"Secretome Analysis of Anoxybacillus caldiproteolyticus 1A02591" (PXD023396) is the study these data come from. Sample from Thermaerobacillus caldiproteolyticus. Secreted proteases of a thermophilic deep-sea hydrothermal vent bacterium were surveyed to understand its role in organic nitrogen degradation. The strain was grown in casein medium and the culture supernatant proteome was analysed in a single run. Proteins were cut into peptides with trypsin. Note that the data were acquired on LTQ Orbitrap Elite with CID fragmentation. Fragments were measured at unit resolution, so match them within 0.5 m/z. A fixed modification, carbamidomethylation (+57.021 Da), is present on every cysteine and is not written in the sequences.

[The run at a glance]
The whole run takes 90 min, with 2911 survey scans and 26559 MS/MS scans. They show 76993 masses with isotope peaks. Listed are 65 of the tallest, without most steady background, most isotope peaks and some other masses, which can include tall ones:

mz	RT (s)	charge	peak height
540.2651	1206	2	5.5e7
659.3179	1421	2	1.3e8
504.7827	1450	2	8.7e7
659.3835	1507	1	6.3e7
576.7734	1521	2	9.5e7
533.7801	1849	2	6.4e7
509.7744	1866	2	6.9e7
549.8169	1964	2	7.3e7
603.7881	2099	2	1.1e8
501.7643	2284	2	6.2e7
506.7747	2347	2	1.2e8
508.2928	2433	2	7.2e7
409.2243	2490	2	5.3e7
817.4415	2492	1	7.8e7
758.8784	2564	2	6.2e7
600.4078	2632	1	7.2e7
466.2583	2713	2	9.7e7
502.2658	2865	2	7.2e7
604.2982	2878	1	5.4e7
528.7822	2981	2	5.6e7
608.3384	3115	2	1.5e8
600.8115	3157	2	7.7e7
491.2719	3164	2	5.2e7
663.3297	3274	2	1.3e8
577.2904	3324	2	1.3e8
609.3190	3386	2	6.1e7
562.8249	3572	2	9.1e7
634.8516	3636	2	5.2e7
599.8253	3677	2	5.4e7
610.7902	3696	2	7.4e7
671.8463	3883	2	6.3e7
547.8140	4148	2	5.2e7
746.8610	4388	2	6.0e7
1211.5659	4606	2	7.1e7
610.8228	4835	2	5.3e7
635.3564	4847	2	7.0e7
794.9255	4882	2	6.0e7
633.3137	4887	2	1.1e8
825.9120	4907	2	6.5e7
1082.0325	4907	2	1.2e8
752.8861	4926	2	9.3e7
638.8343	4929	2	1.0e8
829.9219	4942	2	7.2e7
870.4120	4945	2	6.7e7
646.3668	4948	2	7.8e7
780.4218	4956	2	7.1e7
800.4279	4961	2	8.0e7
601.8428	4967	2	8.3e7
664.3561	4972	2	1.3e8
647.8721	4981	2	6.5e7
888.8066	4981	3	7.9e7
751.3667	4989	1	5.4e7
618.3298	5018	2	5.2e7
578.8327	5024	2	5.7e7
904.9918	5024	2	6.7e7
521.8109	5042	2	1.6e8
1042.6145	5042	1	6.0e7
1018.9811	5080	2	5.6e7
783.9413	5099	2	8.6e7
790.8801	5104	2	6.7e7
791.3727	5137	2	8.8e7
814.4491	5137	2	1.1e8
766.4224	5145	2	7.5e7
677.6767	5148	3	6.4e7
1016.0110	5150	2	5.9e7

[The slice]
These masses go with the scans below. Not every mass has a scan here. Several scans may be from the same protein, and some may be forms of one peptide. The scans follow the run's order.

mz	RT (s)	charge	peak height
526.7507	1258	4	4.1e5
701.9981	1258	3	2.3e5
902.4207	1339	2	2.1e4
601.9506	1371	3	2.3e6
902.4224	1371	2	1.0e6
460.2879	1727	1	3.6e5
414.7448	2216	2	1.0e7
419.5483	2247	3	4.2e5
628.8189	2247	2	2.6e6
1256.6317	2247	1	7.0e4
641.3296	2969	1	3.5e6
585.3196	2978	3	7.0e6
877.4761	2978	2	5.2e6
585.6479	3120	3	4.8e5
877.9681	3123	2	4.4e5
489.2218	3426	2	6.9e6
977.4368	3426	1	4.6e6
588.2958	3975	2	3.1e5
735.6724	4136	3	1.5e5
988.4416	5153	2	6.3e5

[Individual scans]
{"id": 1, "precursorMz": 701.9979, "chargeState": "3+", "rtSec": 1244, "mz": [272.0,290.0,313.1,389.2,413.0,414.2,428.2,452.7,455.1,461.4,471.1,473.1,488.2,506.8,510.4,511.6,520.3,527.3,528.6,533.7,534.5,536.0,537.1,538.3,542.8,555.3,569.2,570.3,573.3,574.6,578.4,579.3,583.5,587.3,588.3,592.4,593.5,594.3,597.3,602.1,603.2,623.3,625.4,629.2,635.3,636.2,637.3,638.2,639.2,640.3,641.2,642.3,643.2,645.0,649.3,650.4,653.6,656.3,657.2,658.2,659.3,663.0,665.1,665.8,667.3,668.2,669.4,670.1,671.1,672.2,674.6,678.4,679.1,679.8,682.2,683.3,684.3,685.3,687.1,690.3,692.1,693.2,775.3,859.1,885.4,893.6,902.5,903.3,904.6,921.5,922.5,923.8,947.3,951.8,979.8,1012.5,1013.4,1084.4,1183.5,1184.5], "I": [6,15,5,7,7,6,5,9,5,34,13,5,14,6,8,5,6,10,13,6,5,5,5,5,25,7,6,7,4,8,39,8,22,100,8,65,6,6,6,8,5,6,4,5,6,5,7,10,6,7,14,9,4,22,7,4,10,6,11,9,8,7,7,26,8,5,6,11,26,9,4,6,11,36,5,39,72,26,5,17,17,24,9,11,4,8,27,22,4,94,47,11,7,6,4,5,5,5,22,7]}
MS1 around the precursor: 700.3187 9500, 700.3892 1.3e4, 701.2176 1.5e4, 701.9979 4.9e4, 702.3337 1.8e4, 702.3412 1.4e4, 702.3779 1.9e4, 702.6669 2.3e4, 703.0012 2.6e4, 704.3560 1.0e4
Top hit: GDKSGNTDGDHVPQVQAGHGK
Chance of being right: 99%
What each peak is: y9++ 461.4, b11++ 542.8, b12-H2O++ 583.5, b12++ 592.4, y6+ 597.3, b13++ 641.2, y19+++ 645.0, b20+++ 653.6, y13++ 665.8, y7-H2O+ 678.4, y20+++ 683.3, b8+ 775.3, y17++ 859.1, y18-H2O++ 893.6, y18++ 902.5, y9+ 921.5, y9+ isotope 922.5, b10+ 947.3, b11+ 1084.4, b12+ 1183.5, b12+ isotope 1184.5

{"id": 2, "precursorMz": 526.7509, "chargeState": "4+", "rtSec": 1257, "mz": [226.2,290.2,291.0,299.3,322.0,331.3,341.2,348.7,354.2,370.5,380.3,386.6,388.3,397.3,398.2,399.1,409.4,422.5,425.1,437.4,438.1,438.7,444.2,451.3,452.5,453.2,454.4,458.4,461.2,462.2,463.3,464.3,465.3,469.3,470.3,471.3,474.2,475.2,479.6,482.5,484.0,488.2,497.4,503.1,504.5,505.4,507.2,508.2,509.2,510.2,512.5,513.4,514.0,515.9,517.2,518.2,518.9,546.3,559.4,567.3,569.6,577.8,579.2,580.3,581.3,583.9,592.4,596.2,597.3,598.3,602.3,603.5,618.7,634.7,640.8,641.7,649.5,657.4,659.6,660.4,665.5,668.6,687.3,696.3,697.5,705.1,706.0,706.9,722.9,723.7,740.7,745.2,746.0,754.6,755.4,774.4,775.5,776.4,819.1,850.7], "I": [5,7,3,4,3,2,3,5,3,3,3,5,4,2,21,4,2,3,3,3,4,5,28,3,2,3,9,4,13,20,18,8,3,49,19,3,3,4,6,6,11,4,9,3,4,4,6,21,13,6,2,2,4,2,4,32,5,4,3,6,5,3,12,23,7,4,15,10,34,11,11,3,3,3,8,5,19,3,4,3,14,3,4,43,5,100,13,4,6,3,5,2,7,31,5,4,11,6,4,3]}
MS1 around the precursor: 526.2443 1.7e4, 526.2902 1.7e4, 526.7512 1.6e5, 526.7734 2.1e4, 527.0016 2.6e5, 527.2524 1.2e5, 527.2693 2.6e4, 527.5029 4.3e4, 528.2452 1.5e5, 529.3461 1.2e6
Same neutral mass as scan 1, at another charge and at about the same time. Recurring here: scan 1's b12++, y6+, y9++ and y13++.
Top hit: GDKSGNTDGDHVPQVQAGHGK
Chance of being right: 99%
What each peak is: y3+ 341.2, y4+ 398.2, y4+ isotope 399.1, y13+++ 444.2, y9++ 461.2, y5+ 469.3, y5+ isotope 470.3, y11++ or y6-H2O+ 579.2, y6-NH3+ 580.3, y6-NH3+ isotope 581.3, b12++ 592.4, y6+ 597.3, y6+ isotope 598.3, y18+++ 602.3, y13++ 665.5, y7+ 696.3, b14++ 705.1, b15++ 754.6

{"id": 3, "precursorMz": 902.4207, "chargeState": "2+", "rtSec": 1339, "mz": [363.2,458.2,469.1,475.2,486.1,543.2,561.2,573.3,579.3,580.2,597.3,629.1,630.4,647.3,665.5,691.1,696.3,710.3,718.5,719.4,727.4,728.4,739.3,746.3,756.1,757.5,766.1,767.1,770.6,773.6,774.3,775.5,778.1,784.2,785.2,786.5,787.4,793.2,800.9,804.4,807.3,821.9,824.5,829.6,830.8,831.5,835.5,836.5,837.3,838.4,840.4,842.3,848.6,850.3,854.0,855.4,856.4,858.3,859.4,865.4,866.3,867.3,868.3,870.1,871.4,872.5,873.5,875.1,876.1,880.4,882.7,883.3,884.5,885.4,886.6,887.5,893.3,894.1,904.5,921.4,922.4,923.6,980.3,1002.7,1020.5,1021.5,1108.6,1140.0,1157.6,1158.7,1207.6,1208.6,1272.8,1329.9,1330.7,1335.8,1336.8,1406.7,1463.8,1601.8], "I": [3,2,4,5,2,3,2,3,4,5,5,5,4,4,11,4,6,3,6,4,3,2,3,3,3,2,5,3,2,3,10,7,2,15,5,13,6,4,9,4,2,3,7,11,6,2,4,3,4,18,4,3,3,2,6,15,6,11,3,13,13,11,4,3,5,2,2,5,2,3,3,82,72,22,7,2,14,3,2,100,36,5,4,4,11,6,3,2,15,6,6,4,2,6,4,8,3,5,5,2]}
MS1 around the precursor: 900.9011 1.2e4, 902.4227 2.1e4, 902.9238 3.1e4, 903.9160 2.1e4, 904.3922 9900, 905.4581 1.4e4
Against scan 1, the neutral mass is about 300.15 Da lighter. Recurring here: that scan's y6+, y9+ and y13++. Shifted by that mass: scan 1's b8+ to 475.2 (b5+ here), b10+ to 647.3 (b7+ here), b11+ to 784.2 (b8+ here), b12+ to 883.3 (b9+ here).
Top hit: SGNTDGDHVPQVQAGHGK
Chance of being right: 99%
What each peak is: b5-NH3+ 458.2, y5+ 469.1, b5+ 475.2, y6+ 597.3, b7-H2O+ 629.1, b7+ 647.3, y13++ 665.5, y7+ 696.3, b8+ 784.2, b8+ isotope 785.2, b16++ 800.9, y8-NH3+ 807.3, y8+ 824.5, b17++ 829.6, a9+ 855.4, b9-H2O+ 865.4, b9+ 883.3, prec-H2O++ 893.3, y9-NH3+ 904.5, y9+ 921.4, y9+ isotope 922.4, b10+ 980.3, y10+ 1020.5, y10+ isotope 1021.5, b11+ 1108.6, y11+ 1157.6, y11+ isotope 1158.7, b12+ 1207.6, b12+ isotope 1208.6, y12+ 1272.8, b14+ 1406.7, b15+ 1463.8

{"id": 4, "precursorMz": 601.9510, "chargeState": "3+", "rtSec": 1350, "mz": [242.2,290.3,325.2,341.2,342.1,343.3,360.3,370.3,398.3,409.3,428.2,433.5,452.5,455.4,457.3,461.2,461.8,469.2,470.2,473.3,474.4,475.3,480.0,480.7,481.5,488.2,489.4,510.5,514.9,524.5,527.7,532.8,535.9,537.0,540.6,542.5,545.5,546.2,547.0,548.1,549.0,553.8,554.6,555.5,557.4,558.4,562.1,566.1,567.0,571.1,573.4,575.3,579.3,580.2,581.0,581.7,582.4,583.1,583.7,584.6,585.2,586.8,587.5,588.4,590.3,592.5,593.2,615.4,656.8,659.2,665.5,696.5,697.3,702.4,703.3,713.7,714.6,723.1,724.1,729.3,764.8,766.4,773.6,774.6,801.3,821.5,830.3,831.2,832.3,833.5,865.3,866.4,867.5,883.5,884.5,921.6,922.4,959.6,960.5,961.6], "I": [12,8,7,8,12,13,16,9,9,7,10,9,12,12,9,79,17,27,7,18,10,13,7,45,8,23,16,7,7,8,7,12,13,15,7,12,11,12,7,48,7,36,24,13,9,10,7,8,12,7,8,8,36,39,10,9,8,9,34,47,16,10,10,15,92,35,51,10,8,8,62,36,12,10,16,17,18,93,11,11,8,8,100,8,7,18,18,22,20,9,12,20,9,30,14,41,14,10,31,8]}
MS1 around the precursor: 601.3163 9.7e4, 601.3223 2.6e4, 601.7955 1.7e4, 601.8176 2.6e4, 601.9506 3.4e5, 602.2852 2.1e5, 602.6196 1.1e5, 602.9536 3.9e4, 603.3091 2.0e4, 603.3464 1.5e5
The same neutral mass as scan 3, at another charge and at about the same time. Recurring here: scan 3's b5+, b9+, b16++, y5+, y7+, y9+ and y13++.
Top hit: SGNTDGDHVPQVQAGHGK
Chance of being right: 99%
What each peak is: b3-NH3+ 242.2, y3+ 341.2, b4+ 360.3, y4+ 398.3, b5-H2O+ 457.3, y9++ 461.2, y5+ 469.2, y5+ isotope 470.2, b5+ 475.3, y11++ or y6-H2O+ 579.3, y13++ 665.5, y7+ 696.5, y7+ isotope 697.3, y14++ 723.1, b8-H2O+ 766.4, y15++ 773.6, b16++ 801.3, b9+ 883.5, b9+ isotope 884.5, y9+ 921.6

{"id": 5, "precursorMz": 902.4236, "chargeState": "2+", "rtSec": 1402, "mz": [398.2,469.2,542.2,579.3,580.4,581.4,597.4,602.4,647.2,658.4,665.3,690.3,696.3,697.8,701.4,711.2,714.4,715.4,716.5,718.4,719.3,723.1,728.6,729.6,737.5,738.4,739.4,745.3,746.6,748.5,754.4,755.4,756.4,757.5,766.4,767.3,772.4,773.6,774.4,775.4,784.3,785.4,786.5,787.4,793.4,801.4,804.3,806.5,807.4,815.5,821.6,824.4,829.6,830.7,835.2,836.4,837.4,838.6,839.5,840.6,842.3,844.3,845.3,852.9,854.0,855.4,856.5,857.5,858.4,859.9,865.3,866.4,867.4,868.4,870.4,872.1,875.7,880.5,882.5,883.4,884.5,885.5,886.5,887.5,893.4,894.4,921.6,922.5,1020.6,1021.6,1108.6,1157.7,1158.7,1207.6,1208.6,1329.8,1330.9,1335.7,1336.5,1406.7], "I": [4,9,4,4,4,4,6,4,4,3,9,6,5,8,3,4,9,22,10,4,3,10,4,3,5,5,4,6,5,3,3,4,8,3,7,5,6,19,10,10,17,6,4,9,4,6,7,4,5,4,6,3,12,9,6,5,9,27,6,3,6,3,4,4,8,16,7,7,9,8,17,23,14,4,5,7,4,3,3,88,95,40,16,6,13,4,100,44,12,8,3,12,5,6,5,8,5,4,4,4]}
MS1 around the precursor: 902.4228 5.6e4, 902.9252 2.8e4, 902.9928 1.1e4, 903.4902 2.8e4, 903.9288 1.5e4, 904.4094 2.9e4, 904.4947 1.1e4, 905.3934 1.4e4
Same neutral mass as scan 4, at another charge. Recurring here: scan 4's b9+, y4+, y5+, y7+, y9+, y13++, y14++ and y15++.
Top hit: SGNTDGDHVPQVQAGHGK
Chance of being right: 99%
What each peak is: y4+ 398.2, y5+ 469.2, y6+ 597.4, b7+ 647.2, y13++ 665.3, y7+ 696.3, y14++ 723.1, a8+ 756.4, b8-H2O+ 766.4, y15++ 773.6, b8+ 784.3, b8+ isotope 785.4, y8-H2O+ 806.5, y8-NH3+ 807.4, b17++ 829.6, a9+ 855.4, b9-H2O+ 865.3, b9-NH3+ 866.4, b9-NH3+ isotope 867.4, b9+ 883.4, prec-H2O++ 893.4, y9+ 921.6, y9+ isotope 922.5, y10+ 1020.6, y10+ isotope 1021.6, b11+ 1108.6, y11+ 1157.7, y11+ isotope 1158.7, b12+ 1207.6, b12+ isotope 1208.6, b13+ 1335.7, b14+ 1406.7

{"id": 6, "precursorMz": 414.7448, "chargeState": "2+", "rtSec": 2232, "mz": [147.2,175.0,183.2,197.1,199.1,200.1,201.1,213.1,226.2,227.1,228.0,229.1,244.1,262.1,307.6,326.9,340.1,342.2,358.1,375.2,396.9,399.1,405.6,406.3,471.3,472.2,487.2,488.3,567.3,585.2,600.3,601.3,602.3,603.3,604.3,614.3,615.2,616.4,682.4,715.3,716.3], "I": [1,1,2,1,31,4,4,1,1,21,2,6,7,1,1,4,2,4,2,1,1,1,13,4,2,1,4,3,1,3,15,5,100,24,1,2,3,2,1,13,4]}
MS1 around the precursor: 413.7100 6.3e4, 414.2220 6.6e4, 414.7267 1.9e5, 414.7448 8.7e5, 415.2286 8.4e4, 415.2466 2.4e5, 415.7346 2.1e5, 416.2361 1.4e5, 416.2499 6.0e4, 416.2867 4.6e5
Top hit: IIDGPSVK
Chance of being right: 80%
What each peak is: a2+ 199.1, b2+ 227.1, y2-NH3+ 229.1, y5++ 244.1, b3+ 342.2, prec-H2O++ 405.6, y5+ 487.2, y6-NH3+ 585.2, y6+ 602.3, y6+ isotope 603.3, b7+ 682.4, y7+ 715.3, y7+ isotope 716.3

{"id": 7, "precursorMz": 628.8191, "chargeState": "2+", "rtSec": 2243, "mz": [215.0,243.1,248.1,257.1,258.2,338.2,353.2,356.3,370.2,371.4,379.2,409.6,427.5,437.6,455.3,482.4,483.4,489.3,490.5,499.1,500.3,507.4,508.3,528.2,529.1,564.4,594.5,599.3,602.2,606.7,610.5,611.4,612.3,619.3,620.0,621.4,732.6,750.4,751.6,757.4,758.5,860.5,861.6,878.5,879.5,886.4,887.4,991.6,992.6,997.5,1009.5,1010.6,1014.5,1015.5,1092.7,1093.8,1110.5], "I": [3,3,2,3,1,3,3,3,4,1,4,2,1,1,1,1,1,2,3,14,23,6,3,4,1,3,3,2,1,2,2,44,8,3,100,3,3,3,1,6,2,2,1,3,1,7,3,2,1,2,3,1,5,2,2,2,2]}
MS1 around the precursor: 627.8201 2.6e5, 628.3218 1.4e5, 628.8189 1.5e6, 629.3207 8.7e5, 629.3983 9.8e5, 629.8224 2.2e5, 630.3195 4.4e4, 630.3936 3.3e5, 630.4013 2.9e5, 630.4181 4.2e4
Top hit: EIQEHLQMTK
Chance of being right: 99%
What each peak is: b2+ 243.1, b3-H2O+ 353.2, y3+ 379.2, y8-H2O++ or y8-NH3++ 499.1, b4+ 500.3, y4+ 507.4, y4+ isotope 508.3, y9++ 564.4, b5-H2O+ 619.3, prec-H2O++ 620.0, b6+ 750.4, b6+ isotope 751.6, y6+ 757.4, y6+ isotope 758.5, b7-H2O+ 860.5, b7-H2O+ isotope 861.6, b7+ 878.5, b7+ isotope 879.5, y7+ 886.4, y7+ isotope 887.4, b8-H2O+ 991.6, b8-H2O+ isotope 992.6, b8+ 1009.5, b8+ isotope 1010.6, y8+ 1014.5, y8+ isotope 1015.5

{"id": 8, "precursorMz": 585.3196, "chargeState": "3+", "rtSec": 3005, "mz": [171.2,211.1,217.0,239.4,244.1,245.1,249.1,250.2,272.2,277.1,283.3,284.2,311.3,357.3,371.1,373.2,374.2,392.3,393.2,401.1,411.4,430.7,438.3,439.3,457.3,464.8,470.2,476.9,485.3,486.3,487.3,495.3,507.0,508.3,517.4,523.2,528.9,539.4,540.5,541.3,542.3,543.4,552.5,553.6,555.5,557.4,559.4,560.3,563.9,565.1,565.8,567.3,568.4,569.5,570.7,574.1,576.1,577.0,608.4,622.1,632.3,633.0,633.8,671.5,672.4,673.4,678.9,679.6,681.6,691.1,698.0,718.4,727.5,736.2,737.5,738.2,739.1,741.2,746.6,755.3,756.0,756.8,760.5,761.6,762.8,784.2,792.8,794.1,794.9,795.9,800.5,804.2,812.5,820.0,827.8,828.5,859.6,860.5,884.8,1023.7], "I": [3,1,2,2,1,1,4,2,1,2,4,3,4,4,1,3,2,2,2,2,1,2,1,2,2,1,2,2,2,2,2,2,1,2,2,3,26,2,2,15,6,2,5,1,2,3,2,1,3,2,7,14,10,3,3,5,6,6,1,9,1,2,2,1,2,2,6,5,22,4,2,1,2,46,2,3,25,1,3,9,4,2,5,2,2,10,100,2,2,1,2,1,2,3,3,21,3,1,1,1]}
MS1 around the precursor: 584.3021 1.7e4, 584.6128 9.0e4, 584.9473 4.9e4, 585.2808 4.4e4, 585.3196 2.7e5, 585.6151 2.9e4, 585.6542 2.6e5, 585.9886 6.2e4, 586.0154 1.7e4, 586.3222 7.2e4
Top hit: VALNNLNNTEADKPIK
Chance of being right: 99%
What each peak is: b2+ 171.2, y3+ 357.3, y4+ 485.3, b5-NH3+ 495.3, y14+++ 528.9, y11++ 622.1, y12++ 678.9, y13++ 736.2, b14-H2O++ 739.1, y14-NH3++ 784.2, y14++ 792.8

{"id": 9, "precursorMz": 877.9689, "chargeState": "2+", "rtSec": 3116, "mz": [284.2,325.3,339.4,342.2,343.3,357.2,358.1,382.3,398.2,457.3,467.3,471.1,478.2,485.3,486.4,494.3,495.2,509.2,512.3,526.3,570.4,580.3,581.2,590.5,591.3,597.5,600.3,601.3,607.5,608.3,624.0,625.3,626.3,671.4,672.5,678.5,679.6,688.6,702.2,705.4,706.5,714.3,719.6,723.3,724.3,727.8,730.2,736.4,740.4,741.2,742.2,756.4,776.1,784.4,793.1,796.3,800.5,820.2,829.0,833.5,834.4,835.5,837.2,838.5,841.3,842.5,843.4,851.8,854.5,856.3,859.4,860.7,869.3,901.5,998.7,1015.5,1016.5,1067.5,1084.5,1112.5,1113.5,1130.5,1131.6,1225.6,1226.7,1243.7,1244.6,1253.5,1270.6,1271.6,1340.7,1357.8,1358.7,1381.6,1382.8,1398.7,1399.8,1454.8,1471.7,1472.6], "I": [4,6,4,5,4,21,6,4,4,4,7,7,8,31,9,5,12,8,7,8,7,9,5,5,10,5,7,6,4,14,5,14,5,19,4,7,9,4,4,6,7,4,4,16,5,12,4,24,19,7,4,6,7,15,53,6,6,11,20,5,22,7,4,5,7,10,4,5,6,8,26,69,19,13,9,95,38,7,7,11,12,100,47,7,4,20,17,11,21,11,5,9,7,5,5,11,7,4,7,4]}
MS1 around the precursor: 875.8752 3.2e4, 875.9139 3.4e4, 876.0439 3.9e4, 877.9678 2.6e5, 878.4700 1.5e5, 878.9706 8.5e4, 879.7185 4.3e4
Relative to scan 8, the neutral mass is about 0.99 Da heavier. The peaks in common include scan 8's y3+, y4+, y13++ and y14++.
Top hit: VALNNLN[+0.9840]NTEADKPIK
Chance of being right: 95%
What each peak is: b3+ 284.2, y3+ 357.2, y3+ isotope 358.1, b4+ 398.2, y4-H2O+ 467.3, y4+ 485.3, y4+ isotope 486.4, b5-H2O+ 494.3, b5-NH3+ 495.2, b5+ 512.3, y5+ 600.3, b6-NH3+ 608.3, b6+ 625.3, b6+ isotope 626.3, y6+ 671.4, y6+ isotope 672.5, y12++ 679.6, b7-NH3+ 723.3, b7-NH3+ isotope 724.3, y13++ 736.4, b7+ 740.4, b7+ isotope 741.2, y14++ 793.1, y7+ 800.5, b8+ 854.5, prec-H2O++ 869.3, y8+ 901.5, y9+ 1015.5, y9+ isotope 1016.5, b10-NH3+ 1067.5, b10+ 1084.5, y10-H2O+ 1112.5, y10-NH3+ 1113.5, y10+ 1130.5, y10+ isotope 1131.6, y11-H2O+ 1225.6, y11-H2O+ isotope 1226.7, y11+ 1243.7, y11+ isotope 1244.6, b12-NH3+ 1253.5, b12+ 1270.6, b12+ isotope 1271.6, y12-NH3+ 1340.7, y12+ 1357.8, y12+ isotope 1358.7, b13-NH3+ 1381.6, b13-NH3+ isotope 1382.8, b13+ 1398.7, b13+ isotope 1399.8, y13+ 1471.7, y13+ isotope 1472.6

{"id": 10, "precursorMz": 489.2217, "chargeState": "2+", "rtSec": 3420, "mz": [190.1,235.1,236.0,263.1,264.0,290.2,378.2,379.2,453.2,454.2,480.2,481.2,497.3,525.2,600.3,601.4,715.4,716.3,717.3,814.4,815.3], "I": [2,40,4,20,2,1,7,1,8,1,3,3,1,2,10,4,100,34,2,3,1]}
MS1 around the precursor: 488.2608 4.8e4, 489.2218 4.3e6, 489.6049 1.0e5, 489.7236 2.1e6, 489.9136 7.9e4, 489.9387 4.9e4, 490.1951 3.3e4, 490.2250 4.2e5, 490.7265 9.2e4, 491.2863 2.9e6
Top hit: YVDFYDR
Chance of being right: 99%
What each peak is: a2+ 235.1, b2+ 263.1, y2+ 290.2, b3+ 378.2, b3+ isotope 379.2, y3+ 453.2, y3+ isotope 454.2, prec-H2O++ 480.2, b4+ 525.2, y4+ 600.3, y4+ isotope 601.4, y5+ 715.4, y5+ isotope 716.3, y6+ 814.4, y6+ isotope 815.3

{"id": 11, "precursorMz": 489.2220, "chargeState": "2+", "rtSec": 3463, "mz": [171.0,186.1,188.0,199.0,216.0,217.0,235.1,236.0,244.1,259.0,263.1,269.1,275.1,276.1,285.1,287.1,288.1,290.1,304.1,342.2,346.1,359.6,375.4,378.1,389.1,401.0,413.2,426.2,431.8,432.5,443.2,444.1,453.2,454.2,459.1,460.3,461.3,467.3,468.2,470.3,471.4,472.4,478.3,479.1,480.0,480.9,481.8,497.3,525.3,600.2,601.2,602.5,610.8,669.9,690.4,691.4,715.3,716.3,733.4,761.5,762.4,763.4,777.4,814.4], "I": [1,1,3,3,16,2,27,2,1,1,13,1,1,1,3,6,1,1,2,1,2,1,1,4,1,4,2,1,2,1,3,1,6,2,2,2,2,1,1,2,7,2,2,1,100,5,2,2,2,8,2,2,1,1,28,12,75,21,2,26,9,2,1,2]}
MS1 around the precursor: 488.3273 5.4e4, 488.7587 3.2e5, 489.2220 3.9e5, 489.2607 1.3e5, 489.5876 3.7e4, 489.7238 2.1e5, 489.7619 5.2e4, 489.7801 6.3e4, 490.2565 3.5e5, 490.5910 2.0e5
Same precursor as scan 10. The peaks in common include scan 10's b2+, b3+, y3+, y4+, y5+ and y6+.
Top hit: YVDFYDR
Chance of being right: 98%
What each peak is: a2+ 235.1, b2+ 263.1, b3+ 378.1, y3+ 453.2, y3+ isotope 454.2, prec-H2O++ 480.0, y4+ 600.2, y4+ isotope 601.2, y5+ 715.3, y5+ isotope 716.3, y6+ 814.4

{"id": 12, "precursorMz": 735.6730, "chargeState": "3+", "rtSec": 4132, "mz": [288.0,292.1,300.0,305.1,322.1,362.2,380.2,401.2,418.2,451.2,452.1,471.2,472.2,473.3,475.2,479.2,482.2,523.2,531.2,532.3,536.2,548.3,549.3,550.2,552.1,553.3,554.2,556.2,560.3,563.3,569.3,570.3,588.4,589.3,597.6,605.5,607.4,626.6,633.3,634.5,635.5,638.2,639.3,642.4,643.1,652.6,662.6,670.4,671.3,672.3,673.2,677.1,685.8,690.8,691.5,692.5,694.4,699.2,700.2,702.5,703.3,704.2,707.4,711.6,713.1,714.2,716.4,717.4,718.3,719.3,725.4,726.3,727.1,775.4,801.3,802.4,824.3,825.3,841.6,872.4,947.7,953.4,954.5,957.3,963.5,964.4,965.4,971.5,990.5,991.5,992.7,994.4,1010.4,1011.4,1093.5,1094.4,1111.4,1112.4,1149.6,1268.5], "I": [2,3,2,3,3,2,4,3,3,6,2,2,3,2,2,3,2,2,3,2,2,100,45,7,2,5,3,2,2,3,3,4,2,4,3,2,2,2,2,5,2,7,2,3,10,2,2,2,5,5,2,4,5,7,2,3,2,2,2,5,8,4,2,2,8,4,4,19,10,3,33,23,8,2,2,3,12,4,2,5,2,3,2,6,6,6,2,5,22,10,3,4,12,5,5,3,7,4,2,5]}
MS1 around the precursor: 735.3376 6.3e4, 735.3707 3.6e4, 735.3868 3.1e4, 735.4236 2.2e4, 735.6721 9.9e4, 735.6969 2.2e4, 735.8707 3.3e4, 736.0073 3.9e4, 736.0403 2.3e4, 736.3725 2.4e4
Top hit: YKPNMTCVVTGEVSDDNFK selected as M+1
Chance of being right: 99%
What each peak is: b2+ 292.1, y4+ 523.2, y5+ 638.2, y5+ isotope 639.3, b12++ 690.8, b6-H2O+ 717.4, y6+ 725.4, y7+ 824.3, y7+ isotope 825.3, y8+ 953.4, y8+ isotope 954.5, b8+ 994.4, y9+ 1010.4, y9+ isotope 1011.4, y10+ 1111.4, y10+ isotope 1112.4

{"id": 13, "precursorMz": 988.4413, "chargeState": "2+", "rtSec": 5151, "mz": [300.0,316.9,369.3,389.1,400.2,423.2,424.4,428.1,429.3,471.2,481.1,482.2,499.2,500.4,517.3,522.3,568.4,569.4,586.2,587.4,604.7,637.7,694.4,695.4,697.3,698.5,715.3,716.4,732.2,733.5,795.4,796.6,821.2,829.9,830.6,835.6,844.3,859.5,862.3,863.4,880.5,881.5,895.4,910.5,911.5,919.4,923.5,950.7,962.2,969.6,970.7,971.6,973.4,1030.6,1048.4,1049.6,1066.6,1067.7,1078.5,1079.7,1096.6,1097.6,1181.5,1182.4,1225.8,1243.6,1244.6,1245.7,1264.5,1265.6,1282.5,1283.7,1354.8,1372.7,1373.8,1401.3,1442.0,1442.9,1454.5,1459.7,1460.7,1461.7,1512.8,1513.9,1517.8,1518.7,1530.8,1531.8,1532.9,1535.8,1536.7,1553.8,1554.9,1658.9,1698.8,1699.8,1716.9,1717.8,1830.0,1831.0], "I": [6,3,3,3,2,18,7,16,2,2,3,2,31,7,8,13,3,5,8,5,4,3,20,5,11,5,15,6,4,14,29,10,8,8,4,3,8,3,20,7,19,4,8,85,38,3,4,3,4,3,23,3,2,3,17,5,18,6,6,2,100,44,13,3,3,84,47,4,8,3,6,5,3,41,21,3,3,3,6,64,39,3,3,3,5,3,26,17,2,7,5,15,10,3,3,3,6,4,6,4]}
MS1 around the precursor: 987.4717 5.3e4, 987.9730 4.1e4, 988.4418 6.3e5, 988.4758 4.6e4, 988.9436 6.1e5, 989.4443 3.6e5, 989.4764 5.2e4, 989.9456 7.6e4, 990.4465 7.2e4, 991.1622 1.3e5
Top hit: EGMQASEFWDTGDVYIK
Chance of being right: 99%
What each peak is: y3+ 423.2, b4-H2O+ 428.1, b5-H2O+ 499.2, b5+ 517.3, y4+ 522.3, b6-H2O+ 586.2, y6+ 694.4, y6+ isotope 695.4, b7-H2O+ 715.3, b7+ 733.5, y7+ 795.4, y14++ 829.9, b8-H2O+ 862.3, b8+ 880.5, b8+ isotope 881.5, y15++ 895.4, y8+ 910.5, y8+ isotope 911.5, b9-H2O+ 1048.4, b9+ 1066.6, b9+ isotope 1067.7, y9-H2O+ 1078.5, y9+ 1096.6, y9+ isotope 1097.6, b10+ 1181.5, b10+ isotope 1182.4, y10+ 1243.6, y10+ isotope 1244.6, b11-H2O+ 1264.5, b11+ 1282.5, b11+ isotope 1283.7, y11+ 1372.7, y11+ isotope 1373.8, b13+ 1454.5, y12+ 1459.7, y12+ isotope 1460.7, y13-H2O+ 1512.8, y13-H2O+ isotope 1513.9, y13+ 1530.8, y13+ isotope 1531.8, b14+ 1553.8, b14+ isotope 1554.9, y14+ 1658.9, b15-H2O+ 1698.8

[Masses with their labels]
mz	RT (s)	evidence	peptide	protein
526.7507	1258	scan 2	GDKSGNTDGDHVPQVQAGHGK	Uncharacterized protein (A0A7V9Z4S7)
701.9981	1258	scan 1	GDKSGNTDGDHVPQVQAGHGK	Uncharacterized protein (A0A7V9Z4S7)
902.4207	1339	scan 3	SGNTDGDHVPQVQAGHGK	Uncharacterized protein (A0A7V9Z4S7)
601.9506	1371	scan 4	SGNTDGDHVPQVQAGHGK	Uncharacterized protein (A0A7V9Z4S7)
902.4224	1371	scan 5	SGNTDGDHVPQVQAGHGK	Uncharacterized protein (A0A7V9Z4S7)
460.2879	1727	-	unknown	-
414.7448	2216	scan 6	IIDGPSVK (uncertain)	Uncharacterized protein (A0A7V9Z4S7), if the peptide is right
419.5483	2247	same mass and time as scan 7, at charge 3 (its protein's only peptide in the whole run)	EIQEHLQMTK	Transcriptional pleiotropic regulator of transition state genes (A0A7V9ZA47) (rests on one peptide)
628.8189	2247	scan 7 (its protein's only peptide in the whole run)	EIQEHLQMTK	Transcriptional pleiotropic regulator of transition state genes (A0A7V9ZA47) (rests on one peptide)
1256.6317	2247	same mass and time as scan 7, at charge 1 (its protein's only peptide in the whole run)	EIQEHLQMTK	Transcriptional pleiotropic regulator of transition state genes (A0A7V9ZA47) (rests on one peptide)
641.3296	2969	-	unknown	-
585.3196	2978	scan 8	VALNNLNNTEADKPIK	Uncharacterized protein (A0A7V9Z4S7)
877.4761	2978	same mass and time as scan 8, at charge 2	VALNNLNNTEADKPIK	Uncharacterized protein (A0A7V9Z4S7)
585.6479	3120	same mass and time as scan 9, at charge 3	VALNNLN[+0.9840]NTEADKPIK	Uncharacterized protein (A0A7V9Z4S7)
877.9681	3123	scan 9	VALNNLN[+0.9840]NTEADKPIK	Uncharacterized protein (A0A7V9Z4S7)
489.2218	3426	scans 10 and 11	YVDFYDR	Uncharacterized protein (A0A7V9Z4S7)
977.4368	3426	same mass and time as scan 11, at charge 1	YVDFYDR	Uncharacterized protein (A0A7V9Z4S7)
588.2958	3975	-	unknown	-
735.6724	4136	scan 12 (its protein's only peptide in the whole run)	YKPNMTCVVTGEVSDDNFK selected as M+1	Transcriptional pleiotropic regulator of transition state genes (A0A7V9ZA47) (rests on one peptide)
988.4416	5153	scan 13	EGMQASEFWDTGDVYIK	Uncharacterized protein (A0A7V9Z4S7)

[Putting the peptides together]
- Scans 1, 2, 3, 4, 5, 8, 9, 10, 11 and 13: 5 peptides of Uncharacterized protein (HNR31_000667, A0A7V9Z4S7, Thermaerobacillus caldiproteolyticus). These scans cover residues 599-614, 625-631 and 640-677 of its 693 residues. Scan 6 may belong here too.
- Scans 7 and 12: 2 peptides of Transcriptional pleiotropic regulator of transition state genes (HNR31_003509, A0A7V9ZA47, Thermaerobacillus caldiproteolyticus). These scans cover residues 48-66 and 85-94 of its 94 residues.